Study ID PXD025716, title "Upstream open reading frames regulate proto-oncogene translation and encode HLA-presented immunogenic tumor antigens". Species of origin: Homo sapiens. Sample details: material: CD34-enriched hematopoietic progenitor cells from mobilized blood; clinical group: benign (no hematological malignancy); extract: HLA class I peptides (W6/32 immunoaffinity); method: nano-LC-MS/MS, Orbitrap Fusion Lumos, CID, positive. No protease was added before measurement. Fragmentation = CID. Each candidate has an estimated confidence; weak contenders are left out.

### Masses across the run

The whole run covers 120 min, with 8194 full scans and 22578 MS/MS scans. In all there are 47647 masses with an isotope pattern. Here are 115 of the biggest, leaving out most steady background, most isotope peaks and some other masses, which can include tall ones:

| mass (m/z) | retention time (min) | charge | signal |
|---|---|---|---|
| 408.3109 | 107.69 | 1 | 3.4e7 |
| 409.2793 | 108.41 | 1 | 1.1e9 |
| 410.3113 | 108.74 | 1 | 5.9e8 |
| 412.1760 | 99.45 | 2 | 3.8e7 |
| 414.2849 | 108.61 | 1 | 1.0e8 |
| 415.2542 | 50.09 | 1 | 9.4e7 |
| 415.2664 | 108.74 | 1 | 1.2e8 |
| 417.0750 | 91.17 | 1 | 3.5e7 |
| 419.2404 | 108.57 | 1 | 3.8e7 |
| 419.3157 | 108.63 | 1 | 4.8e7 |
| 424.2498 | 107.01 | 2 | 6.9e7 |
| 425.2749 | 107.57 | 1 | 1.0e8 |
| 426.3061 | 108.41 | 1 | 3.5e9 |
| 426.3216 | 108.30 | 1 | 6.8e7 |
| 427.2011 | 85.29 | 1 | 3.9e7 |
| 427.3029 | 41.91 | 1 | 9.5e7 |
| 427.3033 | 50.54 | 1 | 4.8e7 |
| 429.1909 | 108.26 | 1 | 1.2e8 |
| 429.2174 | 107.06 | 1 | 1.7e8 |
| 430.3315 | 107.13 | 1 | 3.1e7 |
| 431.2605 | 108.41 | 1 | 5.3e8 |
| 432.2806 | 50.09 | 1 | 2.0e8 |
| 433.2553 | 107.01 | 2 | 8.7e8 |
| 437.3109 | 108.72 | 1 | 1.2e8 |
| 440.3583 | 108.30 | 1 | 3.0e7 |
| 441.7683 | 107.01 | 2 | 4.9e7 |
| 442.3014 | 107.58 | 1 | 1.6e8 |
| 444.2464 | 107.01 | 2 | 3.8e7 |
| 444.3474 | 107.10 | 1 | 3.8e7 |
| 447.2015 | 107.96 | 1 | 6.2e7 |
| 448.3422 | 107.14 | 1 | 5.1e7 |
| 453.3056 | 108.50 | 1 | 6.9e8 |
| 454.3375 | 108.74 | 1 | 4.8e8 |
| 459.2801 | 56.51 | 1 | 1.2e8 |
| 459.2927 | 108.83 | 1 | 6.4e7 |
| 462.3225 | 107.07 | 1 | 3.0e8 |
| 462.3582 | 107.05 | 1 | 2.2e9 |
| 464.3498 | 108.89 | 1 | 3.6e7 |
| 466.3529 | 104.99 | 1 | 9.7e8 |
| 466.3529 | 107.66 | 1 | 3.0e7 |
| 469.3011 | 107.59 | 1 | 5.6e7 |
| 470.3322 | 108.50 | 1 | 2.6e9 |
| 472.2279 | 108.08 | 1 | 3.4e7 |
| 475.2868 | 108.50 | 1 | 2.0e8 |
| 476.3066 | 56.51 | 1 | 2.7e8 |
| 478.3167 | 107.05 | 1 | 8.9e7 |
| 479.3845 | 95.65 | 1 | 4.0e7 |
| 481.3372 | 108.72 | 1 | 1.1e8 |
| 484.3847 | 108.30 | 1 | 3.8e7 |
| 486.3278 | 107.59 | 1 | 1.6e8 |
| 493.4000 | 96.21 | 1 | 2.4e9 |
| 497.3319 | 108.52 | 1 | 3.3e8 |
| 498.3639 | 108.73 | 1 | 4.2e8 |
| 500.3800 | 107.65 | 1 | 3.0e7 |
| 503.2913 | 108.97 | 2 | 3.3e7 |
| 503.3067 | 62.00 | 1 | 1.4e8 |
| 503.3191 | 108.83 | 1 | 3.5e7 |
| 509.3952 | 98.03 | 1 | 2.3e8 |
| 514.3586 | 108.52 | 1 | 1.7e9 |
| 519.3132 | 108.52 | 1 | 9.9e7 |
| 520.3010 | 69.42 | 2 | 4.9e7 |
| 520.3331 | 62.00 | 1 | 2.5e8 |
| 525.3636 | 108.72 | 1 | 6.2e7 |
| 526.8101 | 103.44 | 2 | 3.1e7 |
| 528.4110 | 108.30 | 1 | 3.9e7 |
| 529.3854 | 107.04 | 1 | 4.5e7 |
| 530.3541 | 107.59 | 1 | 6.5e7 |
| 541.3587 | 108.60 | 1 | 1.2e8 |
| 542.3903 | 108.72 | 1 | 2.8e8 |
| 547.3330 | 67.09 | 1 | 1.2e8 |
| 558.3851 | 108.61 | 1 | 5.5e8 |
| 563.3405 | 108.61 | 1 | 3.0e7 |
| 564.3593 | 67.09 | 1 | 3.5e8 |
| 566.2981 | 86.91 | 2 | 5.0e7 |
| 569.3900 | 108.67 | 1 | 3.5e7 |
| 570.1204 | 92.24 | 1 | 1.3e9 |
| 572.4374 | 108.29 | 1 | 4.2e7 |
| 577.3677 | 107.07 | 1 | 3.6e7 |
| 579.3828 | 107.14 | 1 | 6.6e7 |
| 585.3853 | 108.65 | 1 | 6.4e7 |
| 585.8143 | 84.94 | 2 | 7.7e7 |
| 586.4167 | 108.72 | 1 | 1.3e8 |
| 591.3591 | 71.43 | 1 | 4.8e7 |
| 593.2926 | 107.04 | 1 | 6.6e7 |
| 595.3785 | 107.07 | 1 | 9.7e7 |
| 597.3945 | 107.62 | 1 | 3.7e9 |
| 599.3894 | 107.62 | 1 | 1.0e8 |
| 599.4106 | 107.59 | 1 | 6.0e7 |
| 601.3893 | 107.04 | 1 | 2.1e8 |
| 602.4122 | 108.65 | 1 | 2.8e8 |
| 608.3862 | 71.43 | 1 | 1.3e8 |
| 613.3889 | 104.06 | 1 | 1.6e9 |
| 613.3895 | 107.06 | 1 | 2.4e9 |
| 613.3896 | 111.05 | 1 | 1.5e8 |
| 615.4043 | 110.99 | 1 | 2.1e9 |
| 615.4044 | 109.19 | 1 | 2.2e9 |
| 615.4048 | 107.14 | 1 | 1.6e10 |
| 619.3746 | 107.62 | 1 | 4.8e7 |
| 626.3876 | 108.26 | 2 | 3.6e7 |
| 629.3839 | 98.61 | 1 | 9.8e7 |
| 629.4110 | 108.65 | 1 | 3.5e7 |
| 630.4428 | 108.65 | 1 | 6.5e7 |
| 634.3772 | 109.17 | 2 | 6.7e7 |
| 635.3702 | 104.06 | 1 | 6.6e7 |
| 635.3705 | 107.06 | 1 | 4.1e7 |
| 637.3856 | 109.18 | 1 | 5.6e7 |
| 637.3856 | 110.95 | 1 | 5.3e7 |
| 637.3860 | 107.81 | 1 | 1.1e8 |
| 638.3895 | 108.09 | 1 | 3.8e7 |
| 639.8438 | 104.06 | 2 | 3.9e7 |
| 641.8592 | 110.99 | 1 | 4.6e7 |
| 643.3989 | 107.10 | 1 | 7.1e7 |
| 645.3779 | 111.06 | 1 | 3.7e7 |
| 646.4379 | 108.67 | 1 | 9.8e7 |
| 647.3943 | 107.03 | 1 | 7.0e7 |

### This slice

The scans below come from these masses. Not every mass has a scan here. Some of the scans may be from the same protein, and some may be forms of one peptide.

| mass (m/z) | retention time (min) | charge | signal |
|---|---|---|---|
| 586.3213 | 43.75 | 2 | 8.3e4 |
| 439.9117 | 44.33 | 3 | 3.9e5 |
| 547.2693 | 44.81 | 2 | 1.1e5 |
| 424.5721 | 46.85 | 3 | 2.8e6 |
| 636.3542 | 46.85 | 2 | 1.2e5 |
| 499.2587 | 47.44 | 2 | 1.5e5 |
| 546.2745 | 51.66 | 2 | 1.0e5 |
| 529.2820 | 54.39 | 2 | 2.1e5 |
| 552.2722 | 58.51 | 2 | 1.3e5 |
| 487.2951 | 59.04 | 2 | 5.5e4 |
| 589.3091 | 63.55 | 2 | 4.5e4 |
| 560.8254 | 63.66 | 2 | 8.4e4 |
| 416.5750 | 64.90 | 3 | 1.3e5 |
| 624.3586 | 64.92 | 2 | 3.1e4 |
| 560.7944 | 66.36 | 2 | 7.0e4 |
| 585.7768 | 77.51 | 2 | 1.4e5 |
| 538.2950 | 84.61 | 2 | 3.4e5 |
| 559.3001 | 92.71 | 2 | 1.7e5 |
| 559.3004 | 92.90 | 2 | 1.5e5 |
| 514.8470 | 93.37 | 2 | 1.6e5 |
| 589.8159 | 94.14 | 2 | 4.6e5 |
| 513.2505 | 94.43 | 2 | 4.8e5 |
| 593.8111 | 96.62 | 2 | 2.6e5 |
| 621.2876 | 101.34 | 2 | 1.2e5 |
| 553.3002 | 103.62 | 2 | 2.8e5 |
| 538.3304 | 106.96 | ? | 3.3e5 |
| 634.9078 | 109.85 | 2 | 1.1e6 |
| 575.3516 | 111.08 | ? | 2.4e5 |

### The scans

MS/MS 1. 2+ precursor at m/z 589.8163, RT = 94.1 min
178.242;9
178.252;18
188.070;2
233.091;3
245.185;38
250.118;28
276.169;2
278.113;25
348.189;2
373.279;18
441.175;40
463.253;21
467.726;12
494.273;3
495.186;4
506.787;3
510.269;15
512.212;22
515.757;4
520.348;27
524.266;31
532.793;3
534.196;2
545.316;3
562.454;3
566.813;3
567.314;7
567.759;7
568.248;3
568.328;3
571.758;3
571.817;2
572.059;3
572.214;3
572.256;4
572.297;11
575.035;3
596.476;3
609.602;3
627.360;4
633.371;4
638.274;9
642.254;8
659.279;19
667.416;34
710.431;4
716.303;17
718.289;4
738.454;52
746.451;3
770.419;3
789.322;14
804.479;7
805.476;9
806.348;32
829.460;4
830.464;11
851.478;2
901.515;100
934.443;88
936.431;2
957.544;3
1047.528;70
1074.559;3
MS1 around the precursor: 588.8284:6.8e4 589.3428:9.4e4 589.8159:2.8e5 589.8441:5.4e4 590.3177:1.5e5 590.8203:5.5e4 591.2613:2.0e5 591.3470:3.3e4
Best hit: NYYAFFKLL
Match probability: 99%
Protein: Transmembrane protein 39B (TMEM39B, Q9GZU3)
Fragment matches: 245.185 (y2); 250.118 (a2); 276.169 (internal FK); 278.113 (b2); 373.279 (y3); 441.175 (b3); 467.726 (b7 2+); 494.273 (internal AFFK); 495.186 (b4-NH3); 512.212 (b4); 515.757 (b8-NH3 2+); 520.348 (y4); 524.266 (b8 2+); 532.793 (y8 2+); 642.254 (b5-NH3); 659.279 (b5); 667.416 (y5); 738.454 (y6); 789.322 (b6-NH3); 806.348 (b6); 901.515 (y7); 934.443 (b7); 1047.528 (b8)

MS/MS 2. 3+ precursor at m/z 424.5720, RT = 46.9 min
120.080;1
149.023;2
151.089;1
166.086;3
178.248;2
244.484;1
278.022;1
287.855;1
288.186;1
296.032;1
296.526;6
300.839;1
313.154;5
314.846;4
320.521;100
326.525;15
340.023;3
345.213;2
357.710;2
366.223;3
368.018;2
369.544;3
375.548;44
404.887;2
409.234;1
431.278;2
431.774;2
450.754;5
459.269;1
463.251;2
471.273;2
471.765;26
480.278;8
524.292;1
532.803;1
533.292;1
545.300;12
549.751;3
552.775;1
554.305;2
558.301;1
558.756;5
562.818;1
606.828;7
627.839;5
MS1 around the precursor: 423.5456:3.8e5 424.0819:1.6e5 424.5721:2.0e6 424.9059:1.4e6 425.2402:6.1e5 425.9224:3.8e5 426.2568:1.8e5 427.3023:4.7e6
Best hit: RYVRRLDFF
Match probability: 99%
Protein: Casein kinase I isoform gamma-1 (CSNK1G1, Q9HCP0) (or a close relative)
Fragment matches: 120.080 (immonium F); 166.086 (y1); 313.154 (y2); 357.710 (b5-NH3 2+); 366.223 (b5 2+); 471.273 (b7-H2O 2+); 471.765 (b7-NH3 2+); 480.278 (b7 2+); 545.300 (b8-NH3 2+); 558.301 (y8 2+)

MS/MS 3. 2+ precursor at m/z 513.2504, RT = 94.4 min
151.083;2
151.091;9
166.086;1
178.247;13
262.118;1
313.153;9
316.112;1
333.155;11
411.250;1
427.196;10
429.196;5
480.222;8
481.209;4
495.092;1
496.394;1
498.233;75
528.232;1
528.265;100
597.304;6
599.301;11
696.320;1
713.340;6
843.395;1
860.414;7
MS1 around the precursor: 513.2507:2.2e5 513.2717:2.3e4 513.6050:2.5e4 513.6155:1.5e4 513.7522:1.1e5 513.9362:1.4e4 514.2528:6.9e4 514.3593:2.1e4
Best hit: AEDLVANFF
Match probability: 99%
Protein: Proteasome activator complex subunit 3 (PSME3, P61289)
Fragment matches: 166.086 (y1); 262.118 (internal NF); 313.153 (y2); 316.112 (b3); 333.155 (internal ANF); 427.196 (y3); 429.196 (b4); 480.222 (y4-H2O); 481.209 (y4-NH3); 498.233 (y4); 528.265 (b5); 597.304 (y5); 599.301 (b6); 696.320 (b7-NH3); 713.340 (b7); 860.414 (b8)

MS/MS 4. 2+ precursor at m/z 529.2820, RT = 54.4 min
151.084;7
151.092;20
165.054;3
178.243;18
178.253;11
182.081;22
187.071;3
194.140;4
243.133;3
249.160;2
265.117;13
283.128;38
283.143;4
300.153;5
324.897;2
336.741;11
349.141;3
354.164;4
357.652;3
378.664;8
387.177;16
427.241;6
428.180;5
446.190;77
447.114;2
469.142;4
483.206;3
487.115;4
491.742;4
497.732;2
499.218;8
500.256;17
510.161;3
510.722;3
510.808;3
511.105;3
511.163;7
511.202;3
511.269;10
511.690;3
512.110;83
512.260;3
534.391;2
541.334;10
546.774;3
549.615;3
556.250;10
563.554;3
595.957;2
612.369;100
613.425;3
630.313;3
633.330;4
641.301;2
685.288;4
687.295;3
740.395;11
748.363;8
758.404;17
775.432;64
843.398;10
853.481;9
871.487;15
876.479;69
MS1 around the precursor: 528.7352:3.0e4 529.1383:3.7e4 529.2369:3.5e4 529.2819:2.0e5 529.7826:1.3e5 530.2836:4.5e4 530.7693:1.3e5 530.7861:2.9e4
Best hit: GEIKIAYTY
Match probability: 99%
Protein: Transmembrane 9 superfamily member 2 (TM9SF2, Q99805)
Fragment matches: 182.081 (y1); 187.071 (b2); 243.133 (internal EI); 265.117 (y2-H2O); 283.128 (y2); 300.153 (b3); 427.241 (y7-H2O 2+); 428.180 (y3-H2O); 446.190 (y3); 499.218 (y4-H2O); 541.334 (b5); 612.369 (b6); 630.313 (y5); 740.395 (y6-H2O); 758.404 (y6); 775.432 (b7); 853.481 (y7-H2O); 871.487 (y7); 876.479 (b8)

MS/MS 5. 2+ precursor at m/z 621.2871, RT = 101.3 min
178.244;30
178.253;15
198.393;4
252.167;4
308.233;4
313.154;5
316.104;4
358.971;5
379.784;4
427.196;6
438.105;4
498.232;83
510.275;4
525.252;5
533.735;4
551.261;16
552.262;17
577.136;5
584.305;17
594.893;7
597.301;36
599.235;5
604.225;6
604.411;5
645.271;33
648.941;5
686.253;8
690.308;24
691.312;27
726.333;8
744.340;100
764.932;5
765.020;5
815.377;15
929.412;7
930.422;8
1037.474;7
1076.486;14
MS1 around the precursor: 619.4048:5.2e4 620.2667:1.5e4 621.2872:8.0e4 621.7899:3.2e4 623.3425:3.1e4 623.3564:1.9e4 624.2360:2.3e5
Compared with scan 3, the neutral mass is about 216.07 Da heavier. The peaks in common include that scan's y2, y3, y4 and y5. Moved by the same mass: scan 3's b4 to 645.271 (b6 here), b5 to 744.340 (b7 here), b6 to 815.377 (b8 here), b7 to 929.412 (b9 here), b8 to 1076.486 (b10 here).
Best hit: SEAEDLVANFF
Match probability: 99%
Protein: Proteasome activator complex subunit 3 (PSME3, P61289)
Fragment matches: 313.154 (y2); 427.196 (y3); 498.232 (y4); 597.301 (y5); 645.271 (b6); 726.333 (b7-H2O); 744.340 (b7); 815.377 (b8); 929.412 (b9); 1076.486 (b10)

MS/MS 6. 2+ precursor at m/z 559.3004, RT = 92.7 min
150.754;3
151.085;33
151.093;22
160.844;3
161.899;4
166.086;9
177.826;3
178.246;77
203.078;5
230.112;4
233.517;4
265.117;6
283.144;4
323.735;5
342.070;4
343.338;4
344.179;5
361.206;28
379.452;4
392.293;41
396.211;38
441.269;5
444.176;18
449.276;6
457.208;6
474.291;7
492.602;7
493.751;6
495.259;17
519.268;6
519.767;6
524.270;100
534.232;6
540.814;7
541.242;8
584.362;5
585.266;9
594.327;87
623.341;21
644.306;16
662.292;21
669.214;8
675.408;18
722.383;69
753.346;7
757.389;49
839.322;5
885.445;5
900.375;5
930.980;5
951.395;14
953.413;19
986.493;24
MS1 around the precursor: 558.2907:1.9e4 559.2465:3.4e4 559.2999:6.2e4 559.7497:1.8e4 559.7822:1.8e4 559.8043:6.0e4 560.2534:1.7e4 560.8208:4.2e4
Best hit: FYALVQYTL
Match probability: 99%
Protein: Importin-7 (IPO7, O95373)
Fragment matches: 265.117 (internal YT); 283.144 (a2); 396.211 (y3); 495.259 (b4); 524.270 (y4); 594.327 (b5); 623.341 (y5); 722.383 (b6); 885.445 (b7); 986.493 (b8)
Probably co-isolated: AEWFQAGYF (2+, m/z 559.75): 166.086 (y1); 457.208 (y4); 534.232 (b4); 585.266 (y5); 662.292 (b5); 953.413 (b8)

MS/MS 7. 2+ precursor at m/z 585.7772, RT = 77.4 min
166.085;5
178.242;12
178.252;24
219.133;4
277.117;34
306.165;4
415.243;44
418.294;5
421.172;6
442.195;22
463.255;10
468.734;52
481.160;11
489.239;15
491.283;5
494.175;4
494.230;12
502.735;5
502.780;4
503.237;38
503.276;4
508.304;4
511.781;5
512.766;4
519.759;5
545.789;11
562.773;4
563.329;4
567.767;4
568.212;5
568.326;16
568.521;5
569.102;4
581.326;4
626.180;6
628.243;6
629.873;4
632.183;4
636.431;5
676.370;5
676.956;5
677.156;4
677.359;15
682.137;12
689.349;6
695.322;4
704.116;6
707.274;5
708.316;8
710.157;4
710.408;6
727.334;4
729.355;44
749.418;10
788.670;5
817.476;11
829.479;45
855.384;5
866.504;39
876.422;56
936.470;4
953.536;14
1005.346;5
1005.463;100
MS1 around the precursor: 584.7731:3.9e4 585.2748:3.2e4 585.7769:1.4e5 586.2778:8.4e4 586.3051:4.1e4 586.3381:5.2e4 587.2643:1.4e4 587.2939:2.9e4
Best hit: SYLHEVFEF
Match probability: 90%
Protein: Transcription initiation factor TFIID subunit 2 (TAF2, Q6P1X5)
Fragment matches: 166.085 (y1); 277.117 (y2-H2O); 442.195 (y3); 494.230 (b8-H2O 2+); 503.237 (b8 2+); 729.355 (b6); 876.422 (b7); 1005.463 (b8)
Probably co-isolated: SPAVERLISSL (2+, m/z 586.34): 219.133 (y2); 306.165 (y3); 817.476 (y7); 866.504 (b8); 953.536 (b9)

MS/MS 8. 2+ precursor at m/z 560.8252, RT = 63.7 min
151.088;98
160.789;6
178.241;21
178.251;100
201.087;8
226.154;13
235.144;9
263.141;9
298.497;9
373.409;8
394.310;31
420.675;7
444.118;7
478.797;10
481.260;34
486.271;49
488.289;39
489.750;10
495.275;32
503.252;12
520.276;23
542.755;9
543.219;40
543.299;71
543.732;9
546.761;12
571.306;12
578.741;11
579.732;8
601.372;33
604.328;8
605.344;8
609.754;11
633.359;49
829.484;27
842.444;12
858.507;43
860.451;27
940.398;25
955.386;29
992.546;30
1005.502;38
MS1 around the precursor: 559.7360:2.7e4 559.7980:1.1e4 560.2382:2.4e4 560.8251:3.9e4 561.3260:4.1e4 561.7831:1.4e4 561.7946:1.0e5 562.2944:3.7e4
Best hit: KYLDIPKML
Match probability: 99%
Protein: Alpha-actinin-1 (ACTN1, P12814) (or a close relative)
Fragment matches: 263.141 (y2); 486.271 (b8-H2O 2+); 488.289 (y4); 495.275 (b8 2+); 503.252 (b4-NH3); 520.276 (b4); 601.372 (y5); 633.359 (b5); 829.484 (y7); 858.507 (b7); 992.546 (y8)

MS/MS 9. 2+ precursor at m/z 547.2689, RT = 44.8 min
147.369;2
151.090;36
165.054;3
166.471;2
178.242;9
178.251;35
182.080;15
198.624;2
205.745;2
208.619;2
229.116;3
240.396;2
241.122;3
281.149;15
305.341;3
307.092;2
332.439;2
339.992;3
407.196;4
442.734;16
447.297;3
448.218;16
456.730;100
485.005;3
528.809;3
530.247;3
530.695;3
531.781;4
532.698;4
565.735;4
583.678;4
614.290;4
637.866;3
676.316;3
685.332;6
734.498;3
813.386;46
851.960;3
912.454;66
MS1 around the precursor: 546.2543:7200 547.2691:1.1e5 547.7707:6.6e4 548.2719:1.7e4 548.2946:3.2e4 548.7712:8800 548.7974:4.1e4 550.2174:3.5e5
Best hit: AYHELAQVY
Match probability: 99%
Protein: COP9 signalosome complex subunit 3 (COPS3, Q9UNS2)
Fragment matches: 182.080 (y1); 281.149 (y2); 407.196 (b7 2+); 448.218 (b8-NH3 2+); 456.730 (b8 2+); 614.290 (b5); 685.332 (b6); 813.386 (b7); 912.454 (b8)

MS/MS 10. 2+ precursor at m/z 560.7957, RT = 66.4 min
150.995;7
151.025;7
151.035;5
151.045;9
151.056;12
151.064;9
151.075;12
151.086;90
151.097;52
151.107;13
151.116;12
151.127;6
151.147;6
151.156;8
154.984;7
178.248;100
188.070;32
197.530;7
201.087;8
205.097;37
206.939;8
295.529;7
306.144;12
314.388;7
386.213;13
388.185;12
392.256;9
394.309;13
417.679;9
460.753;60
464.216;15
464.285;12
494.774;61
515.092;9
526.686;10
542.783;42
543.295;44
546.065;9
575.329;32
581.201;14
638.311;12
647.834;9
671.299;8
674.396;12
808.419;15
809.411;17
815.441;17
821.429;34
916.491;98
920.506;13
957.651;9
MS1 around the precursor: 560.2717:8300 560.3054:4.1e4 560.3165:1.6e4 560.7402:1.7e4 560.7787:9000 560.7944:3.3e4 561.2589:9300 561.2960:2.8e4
Best hit: AEVM(ox)VRLTW
Match probability: 99%
Protein: Solute carrier family 41 member 3 (SLC41A3, Q96GZ6)
Fragment matches: 201.087 (b2); 205.097 (y1); 306.144 (y2); 460.753 (y7 2+); 575.329 (y4); 674.396 (y5); 815.441 (b7); 821.429 (y6); 916.491 (b8); 920.506 (y7)

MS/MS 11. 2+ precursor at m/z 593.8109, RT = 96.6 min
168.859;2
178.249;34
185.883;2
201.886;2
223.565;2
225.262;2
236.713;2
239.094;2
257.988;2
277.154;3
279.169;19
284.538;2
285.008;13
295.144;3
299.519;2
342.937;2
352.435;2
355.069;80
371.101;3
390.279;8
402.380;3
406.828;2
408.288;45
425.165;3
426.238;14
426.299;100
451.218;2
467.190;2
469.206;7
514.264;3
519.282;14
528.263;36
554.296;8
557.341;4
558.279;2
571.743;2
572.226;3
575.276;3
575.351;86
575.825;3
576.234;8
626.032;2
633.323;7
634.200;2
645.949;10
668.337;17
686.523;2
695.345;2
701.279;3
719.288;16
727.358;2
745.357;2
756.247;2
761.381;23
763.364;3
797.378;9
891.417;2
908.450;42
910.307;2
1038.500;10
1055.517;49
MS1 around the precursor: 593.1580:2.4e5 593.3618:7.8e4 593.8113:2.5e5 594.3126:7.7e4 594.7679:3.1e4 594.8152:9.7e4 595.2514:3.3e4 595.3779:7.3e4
Best hit: IYIENQFFI
Match probability: 50%
Not ruled out: LYIENQFFI (50%)
Leucine and isoleucine cannot be told apart here.
Protein: Phospholipase D1 (PLD1, Q13393) (or a close relative)
Fragment matches, assuming the first: 277.154 (b2); 279.169 (y2); 426.238 (y3); 519.282 (b4); 554.296 (y4); 633.323 (b5); 668.337 (y5); 761.381 (b6); 797.378 (y6); 891.417 (b7-NH3); 908.450 (b7); 1038.500 (b8-NH3); 1055.517 (b8)

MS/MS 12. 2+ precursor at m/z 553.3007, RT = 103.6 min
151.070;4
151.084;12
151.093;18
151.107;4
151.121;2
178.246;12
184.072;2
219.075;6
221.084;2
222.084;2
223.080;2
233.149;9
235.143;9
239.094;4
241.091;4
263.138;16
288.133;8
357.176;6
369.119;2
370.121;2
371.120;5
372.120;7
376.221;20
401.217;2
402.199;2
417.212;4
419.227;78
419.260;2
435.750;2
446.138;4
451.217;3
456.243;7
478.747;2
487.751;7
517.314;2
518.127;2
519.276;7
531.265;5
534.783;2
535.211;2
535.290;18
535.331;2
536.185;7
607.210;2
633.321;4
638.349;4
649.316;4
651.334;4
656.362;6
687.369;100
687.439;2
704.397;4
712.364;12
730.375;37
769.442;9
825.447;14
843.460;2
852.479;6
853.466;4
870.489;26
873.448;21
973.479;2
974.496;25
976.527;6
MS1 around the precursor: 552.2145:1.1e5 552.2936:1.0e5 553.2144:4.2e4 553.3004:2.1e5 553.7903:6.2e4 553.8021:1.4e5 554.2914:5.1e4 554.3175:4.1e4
Best hit: VYLPDVWTI
Match probability: 99%
Protein: Cell cycle and apoptosis regulator protein 2 (CCAR2, Q8N163)
Fragment matches: 233.149 (y2); 235.143 (a2); 263.138 (b2); 288.133 (internal WT); 376.221 (b3); 401.217 (y3-H2O); 419.227 (y3); 633.321 (y5); 687.369 (b6); 712.364 (y6-H2O); 730.375 (y6); 825.447 (y7-H2O); 843.460 (y7); 873.448 (b7); 974.496 (b8)

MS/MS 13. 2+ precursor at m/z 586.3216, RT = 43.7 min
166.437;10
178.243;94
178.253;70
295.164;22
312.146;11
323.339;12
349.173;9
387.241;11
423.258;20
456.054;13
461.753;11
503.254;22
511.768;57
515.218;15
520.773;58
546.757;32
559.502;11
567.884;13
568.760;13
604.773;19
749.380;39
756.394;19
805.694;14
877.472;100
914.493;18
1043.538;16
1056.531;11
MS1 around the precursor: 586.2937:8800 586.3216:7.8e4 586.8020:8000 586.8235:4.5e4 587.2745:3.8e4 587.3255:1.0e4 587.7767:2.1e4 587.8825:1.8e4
Best hit: KESQYIKYL
Match probability: 99%
Protein: Amyloid beta A4 precursor protein-binding family B member 1-interacting protein (APBB1IP, Q7Z5R6)
Fragment matches: 295.164 (y2); 423.258 (y3); 511.768 (b8-H2O 2+); 520.773 (b8 2+); 749.380 (b6); 877.472 (b7); 914.493 (y7); 1043.538 (y8)

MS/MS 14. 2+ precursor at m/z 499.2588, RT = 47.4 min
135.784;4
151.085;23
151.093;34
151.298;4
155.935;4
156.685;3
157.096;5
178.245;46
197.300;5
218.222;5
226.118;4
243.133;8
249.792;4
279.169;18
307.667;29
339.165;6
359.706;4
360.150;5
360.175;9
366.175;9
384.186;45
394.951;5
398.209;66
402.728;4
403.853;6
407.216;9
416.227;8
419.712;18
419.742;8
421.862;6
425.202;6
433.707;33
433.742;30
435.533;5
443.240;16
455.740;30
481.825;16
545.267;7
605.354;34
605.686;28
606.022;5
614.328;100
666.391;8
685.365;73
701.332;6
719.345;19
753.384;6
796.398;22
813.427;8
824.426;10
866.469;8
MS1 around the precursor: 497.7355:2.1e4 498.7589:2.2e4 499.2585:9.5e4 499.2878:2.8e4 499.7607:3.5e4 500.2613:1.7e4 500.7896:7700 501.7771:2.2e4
Best hit: SPQAPTHFL
Match probability: 99%
Protein: Adenosine 5'-monophosphoramidase HINT1 (HINT1, P49773)
Fragment matches: 157.096 (a2); 226.118 (internal PQ); 279.169 (y2); 307.667 (y5 2+); 360.175 (b7 2+); 366.175 (b4-H2O); 384.186 (b4); 398.209 (y7-H2O 2+); 407.216 (y7 2+); 416.227 (y3); 433.707 (b8 2+); 455.740 (y8 2+); 614.328 (y5); 685.365 (y6); 701.332 (b7-H2O); 719.345 (b7); 796.398 (y7-NH3); 813.427 (y7)

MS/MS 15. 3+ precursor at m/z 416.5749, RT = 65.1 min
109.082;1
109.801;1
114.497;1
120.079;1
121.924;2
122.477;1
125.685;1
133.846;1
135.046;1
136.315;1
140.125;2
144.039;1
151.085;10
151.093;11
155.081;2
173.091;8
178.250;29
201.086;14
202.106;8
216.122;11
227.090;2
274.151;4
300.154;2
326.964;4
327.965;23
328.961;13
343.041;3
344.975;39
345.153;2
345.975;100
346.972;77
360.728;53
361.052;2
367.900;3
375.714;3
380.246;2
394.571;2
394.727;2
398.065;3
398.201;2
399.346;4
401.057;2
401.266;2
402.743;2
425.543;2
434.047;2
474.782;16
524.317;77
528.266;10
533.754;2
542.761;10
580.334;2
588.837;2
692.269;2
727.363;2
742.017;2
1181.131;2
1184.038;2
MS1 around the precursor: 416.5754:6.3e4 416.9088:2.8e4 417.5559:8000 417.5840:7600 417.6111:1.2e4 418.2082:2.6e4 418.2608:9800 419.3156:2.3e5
Best hit: AEVLDLRRLY
Match probability: 90%
Protein: DNA-directed RNA polymerase I subunit RPA1 (POLR1A, O95602)
Fragment matches: 173.091 (a2); 201.086 (b2); 300.154 (b3); 360.728 (y5 2+); 474.782 (y7 2+); 524.317 (y8 2+); 528.266 (b5); 588.837 (y9 2+)

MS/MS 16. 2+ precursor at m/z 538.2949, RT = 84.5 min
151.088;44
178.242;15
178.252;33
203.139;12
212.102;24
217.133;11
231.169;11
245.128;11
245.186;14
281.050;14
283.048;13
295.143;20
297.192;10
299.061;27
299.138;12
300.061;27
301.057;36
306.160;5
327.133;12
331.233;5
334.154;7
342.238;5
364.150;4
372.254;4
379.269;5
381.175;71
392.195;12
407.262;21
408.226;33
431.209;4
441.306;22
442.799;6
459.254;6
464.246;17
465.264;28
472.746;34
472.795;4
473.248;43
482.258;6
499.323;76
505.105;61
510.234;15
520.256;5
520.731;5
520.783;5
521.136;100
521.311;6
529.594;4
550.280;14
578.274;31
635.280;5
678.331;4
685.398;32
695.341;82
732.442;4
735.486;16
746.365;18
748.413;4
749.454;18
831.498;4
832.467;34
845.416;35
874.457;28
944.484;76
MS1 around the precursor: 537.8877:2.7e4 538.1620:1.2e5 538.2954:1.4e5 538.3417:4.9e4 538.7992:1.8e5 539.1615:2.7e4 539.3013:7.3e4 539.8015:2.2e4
Best hit: YYPNPPLVL
Match probability: 90%
Protein: 5'-nucleotidase domain-containing protein 1 (NT5DC1, Q5TFE4)
Fragment matches: 231.169 (y2); 299.138 (a2); 327.133 (b2); 441.306 (y4); 635.280 (b5); 749.454 (y7); 845.416 (b7); 944.484 (b8)
Probably co-isolated: FPFWPAKAL (2+, m/z 538.80): 203.139 (y2); 245.128 (b2); 331.233 (y3); 392.195 (b3); 499.323 (y5); 578.274 (b4); 685.398 (y6); 746.365 (b6); 832.467 (y7); 874.457 (b7)

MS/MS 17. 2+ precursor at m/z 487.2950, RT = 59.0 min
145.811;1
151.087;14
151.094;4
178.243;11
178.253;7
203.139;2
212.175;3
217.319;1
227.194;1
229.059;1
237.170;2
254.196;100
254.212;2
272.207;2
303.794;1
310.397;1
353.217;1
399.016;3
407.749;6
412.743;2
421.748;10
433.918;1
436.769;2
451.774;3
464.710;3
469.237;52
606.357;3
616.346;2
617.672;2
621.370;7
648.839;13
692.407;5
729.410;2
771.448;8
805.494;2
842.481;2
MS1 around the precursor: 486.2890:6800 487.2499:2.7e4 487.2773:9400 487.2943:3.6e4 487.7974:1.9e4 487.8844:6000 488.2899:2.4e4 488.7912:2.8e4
Best hit: APLAGRYLL
Match probability: 99%
Protein: EMILIN-1 (EMILIN1, Q9Y6C2)
Fragment matches: 151.087 (b2-H2O); 353.217 (b4); 412.743 (b8-H2O 2+); 421.748 (b8 2+); 451.774 (y8 2+); 621.370 (y5); 692.407 (y6); 729.410 (b7); 805.494 (y7); 842.481 (b8)

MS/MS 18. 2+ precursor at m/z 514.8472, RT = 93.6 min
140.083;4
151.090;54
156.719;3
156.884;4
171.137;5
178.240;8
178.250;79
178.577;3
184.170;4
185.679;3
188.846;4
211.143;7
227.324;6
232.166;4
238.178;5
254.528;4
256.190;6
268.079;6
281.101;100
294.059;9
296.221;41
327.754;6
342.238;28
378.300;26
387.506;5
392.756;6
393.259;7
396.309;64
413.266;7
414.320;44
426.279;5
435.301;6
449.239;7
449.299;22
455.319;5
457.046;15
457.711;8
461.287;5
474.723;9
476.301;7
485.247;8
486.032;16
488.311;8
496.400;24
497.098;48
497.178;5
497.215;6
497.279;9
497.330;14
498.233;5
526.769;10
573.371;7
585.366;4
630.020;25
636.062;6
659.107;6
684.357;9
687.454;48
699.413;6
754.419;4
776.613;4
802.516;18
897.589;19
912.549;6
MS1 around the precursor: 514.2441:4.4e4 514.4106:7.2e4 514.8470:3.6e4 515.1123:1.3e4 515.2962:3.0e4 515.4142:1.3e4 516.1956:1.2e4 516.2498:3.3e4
Best hit: LLPHILPLL
Match probability: 80%
Not ruled out: LLPHLLPLL (20%)
Leucine and isoleucine cannot be told apart here.
Protein: Transportin-1 (TNPO1, Q92973) (or a close relative)
Fragment matches, assuming the first: 342.238 (y3); 392.756 (b7 2+); 449.299 (b8 2+); 455.319 (y4); 461.287 (b4); 687.454 (b6); 802.516 (y7); 897.589 (b8)

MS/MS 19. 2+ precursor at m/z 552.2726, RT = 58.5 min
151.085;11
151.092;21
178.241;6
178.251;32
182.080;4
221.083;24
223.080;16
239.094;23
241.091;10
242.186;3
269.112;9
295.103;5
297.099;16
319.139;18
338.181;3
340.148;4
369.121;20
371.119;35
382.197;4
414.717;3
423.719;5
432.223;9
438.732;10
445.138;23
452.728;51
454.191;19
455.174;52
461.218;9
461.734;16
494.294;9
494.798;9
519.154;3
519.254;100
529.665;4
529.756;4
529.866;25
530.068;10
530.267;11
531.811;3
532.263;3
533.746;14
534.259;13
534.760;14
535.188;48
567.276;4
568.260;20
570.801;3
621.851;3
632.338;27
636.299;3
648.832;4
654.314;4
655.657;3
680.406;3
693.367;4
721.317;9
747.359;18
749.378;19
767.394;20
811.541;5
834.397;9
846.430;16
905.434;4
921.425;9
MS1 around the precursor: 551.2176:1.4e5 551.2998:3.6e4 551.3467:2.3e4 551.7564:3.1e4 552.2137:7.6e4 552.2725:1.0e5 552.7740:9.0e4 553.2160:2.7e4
Best hit: NEIDIHSIY
Match probability: 99%
Protein: Ferroxidase HEPHL1 (HEPHL1, Q6MZM0)
Fragment matches: 182.080 (y1); 338.181 (internal IHS); 340.148 (b3-NH3); 382.197 (y3); 452.728 (b8-H2O 2+); 454.191 (b4-H2O); 455.174 (b4-NH3); 461.734 (b8 2+); 519.254 (y4); 567.276 (b5-H2O); 568.260 (b5-NH3); 632.338 (y5); 747.359 (y6); 905.434 (b8-NH3)

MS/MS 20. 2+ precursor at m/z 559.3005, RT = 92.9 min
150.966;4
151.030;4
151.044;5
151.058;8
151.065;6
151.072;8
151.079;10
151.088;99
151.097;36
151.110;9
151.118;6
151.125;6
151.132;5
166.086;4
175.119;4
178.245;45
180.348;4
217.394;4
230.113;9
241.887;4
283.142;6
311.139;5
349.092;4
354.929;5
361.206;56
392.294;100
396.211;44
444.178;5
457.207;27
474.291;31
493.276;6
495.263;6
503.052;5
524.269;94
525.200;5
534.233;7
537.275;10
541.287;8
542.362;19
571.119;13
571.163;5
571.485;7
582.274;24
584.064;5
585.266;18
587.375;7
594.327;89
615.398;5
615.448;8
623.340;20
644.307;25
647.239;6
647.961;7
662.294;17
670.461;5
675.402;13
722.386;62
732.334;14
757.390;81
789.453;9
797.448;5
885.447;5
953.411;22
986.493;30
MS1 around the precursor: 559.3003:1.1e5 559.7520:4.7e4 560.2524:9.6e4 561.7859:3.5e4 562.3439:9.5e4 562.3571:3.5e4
Same precursor as scan 6 and at about the same time. Shared peaks include scan 6's b4, b5, b6, b7, b8, y3, y4 and y5.
Best hit: FYALVQYTL
Match probability: 99%
Protein: Importin-7 (IPO7, O95373)
Fragment matches: 283.142 (a2); 311.139 (b2); 396.211 (y3); 495.263 (b4); 524.269 (y4); 594.327 (b5); 623.340 (y5); 722.386 (b6); 789.453 (y7-H2O); 885.447 (b7); 986.493 (b8)
Probably co-isolated: AEWFQAGYF (2+, m/z 559.75): 166.086 (y1); 457.207 (y4); 534.233 (b4); 585.266 (y5); 662.294 (b5); 732.334 (y6); 953.411 (b8)

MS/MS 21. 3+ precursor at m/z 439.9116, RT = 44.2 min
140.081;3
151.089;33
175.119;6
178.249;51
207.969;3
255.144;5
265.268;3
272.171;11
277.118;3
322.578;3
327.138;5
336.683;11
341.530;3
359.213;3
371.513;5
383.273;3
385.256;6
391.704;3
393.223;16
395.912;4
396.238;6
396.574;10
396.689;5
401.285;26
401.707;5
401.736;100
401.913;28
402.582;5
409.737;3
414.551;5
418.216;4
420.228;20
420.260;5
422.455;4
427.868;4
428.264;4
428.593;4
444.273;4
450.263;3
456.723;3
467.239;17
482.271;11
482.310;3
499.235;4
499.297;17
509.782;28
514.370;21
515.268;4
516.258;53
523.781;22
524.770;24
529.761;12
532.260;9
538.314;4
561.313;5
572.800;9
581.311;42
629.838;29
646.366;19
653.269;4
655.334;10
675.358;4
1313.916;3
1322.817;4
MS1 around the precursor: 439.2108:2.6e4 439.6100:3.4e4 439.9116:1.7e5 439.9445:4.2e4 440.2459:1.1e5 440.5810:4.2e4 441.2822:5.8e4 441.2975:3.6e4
Best hit: RIMDRFNLPR
Match probability: 99%
Protein: ATP-dependent RNA helicase DHX15 (DHX15, O43143)
Fragment matches: 175.119 (y1); 255.144 (y2-NH3); 272.171 (y2); 336.683 (b5 2+); 385.256 (y3); 393.223 (y6-NH3 2+); 401.707 (b6-NH3 2+); 401.736 (y6 2+); 418.216 (internal RFN); 467.239 (b7 2+); 482.271 (y4-NH3); 499.235 (b4-NH3); 499.297 (y4); 515.268 (b8-NH3 2+); 516.258 (b4); 523.781 (b8 2+); 524.770 (y8 2+); 572.800 (y9-NH3 2+); 581.311 (y9 2+); 646.366 (y5); 655.334 (b5-NH3)

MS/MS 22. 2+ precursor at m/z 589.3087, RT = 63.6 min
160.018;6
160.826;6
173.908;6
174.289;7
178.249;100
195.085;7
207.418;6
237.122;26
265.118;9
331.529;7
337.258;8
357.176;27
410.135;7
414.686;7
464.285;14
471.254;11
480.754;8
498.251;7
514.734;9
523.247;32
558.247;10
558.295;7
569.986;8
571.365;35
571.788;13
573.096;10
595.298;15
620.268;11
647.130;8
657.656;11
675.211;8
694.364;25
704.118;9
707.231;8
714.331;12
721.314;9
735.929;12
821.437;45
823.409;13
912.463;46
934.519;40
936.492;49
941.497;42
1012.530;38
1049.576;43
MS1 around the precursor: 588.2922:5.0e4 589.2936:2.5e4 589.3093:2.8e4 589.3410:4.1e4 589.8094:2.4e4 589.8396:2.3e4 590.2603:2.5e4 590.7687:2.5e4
Best hit: NEIEEVKVAF
Match probability: 99%
Protein: Centromere protein H (CENPH, Q9H3R5)
Fragment matches: 237.122 (y2); 357.176 (b3); 464.285 (y4); 471.254 (b8 2+); 498.251 (b9-NH3 2+); 714.331 (b6); 821.437 (y7); 934.519 (y8); 941.497 (b8); 1012.530 (b9)

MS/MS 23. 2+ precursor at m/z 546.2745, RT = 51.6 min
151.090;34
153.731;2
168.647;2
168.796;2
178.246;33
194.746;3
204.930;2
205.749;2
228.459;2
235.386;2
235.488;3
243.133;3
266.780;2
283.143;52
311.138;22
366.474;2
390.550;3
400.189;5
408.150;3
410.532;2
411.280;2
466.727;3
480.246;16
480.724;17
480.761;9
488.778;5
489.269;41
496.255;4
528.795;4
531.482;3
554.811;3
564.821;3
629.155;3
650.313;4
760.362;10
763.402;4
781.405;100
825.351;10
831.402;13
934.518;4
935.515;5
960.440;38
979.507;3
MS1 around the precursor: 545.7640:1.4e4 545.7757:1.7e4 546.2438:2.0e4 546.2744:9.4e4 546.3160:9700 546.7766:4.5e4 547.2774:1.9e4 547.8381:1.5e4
Best hit: FYGKYTAEI
Match probability: 99%
Protein: Pre-mRNA-splicing factor SYF2 (SYF2, O95926)
Fragment matches: 243.133 (y2-H2O); 283.143 (a2); 311.138 (b2); 480.724 (b8 2+); 496.255 (b4); 760.362 (b6); 763.402 (y7-H2O); 781.405 (y7); 831.402 (b7); 960.440 (b8)

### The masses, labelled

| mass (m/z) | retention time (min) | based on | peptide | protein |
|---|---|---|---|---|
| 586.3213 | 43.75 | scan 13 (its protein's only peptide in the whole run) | KESQYIKYL | APBB1IP (rests on one peptide) |
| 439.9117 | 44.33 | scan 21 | RIMDRFNLPR | DHX15 |
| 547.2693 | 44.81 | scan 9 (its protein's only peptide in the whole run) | AYHELAQVY | COPS3 (rests on one peptide) |
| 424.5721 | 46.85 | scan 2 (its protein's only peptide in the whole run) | RYVRRLDFF | CSNK1G1 (or a close relative) (rests on one peptide) |
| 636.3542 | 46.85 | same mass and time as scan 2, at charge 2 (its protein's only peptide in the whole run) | RYVRRLDFF | CSNK1G1 (or a close relative) (rests on one peptide) |
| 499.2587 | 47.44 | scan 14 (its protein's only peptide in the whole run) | SPQAPTHFL | HINT1 (rests on one peptide) |
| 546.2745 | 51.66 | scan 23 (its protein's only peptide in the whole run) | FYGKYTAEI | SYF2 (rests on one peptide) |
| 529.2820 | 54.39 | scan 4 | GEIKIAYTY | TM9SF2 |
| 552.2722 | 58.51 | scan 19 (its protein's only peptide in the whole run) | NEIDIHSIY | HEPHL1 (rests on one peptide) |
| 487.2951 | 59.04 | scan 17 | APLAGRYLL | EMILIN1 |
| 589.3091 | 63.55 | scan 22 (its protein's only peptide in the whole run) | NEIEEVKVAF | CENPH (rests on one peptide) |
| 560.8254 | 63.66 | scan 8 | KYLDIPKML | ACTN1 (or a close relative) |
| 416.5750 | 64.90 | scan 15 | AEVLDLRRLY | POLR1A |
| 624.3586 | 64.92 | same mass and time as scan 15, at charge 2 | AEVLDLRRLY | POLR1A |
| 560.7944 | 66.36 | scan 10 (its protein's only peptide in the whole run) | AEVM(ox)VRLTW | SLC41A3 (rests on one peptide) |
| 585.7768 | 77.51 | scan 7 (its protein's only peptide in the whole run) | SYLHEVFEF | TAF2 (rests on one peptide) |
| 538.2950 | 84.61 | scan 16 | YYPNPPLVL | NT5DC1 |
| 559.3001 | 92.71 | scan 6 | FYALVQYTL | IPO7 |
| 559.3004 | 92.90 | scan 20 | FYALVQYTL | IPO7 |
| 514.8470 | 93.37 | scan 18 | LLPHILPLL (I or L uncertain) | TNPO1 (or a close relative) |
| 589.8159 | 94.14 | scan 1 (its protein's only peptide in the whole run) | NYYAFFKLL | TMEM39B (rests on one peptide) |
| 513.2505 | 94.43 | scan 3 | AEDLVANFF | PSME3 |
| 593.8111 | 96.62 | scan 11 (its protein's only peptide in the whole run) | IYIENQFFI (I or L uncertain) | PLD1 (or a close relative) (rests on one peptide) |
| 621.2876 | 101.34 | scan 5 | SEAEDLVANFF | PSME3 |
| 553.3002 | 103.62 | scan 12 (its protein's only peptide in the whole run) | VYLPDVWTI | CCAR2 (rests on one peptide) |
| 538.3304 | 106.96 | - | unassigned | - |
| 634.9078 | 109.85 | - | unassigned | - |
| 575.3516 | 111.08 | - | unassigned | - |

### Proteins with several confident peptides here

- Scans 3 and 5: 2 peptides of Proteasome activator complex subunit 3 (PSME3, P61289). These scans cover residues 24-34 of its 254 residues.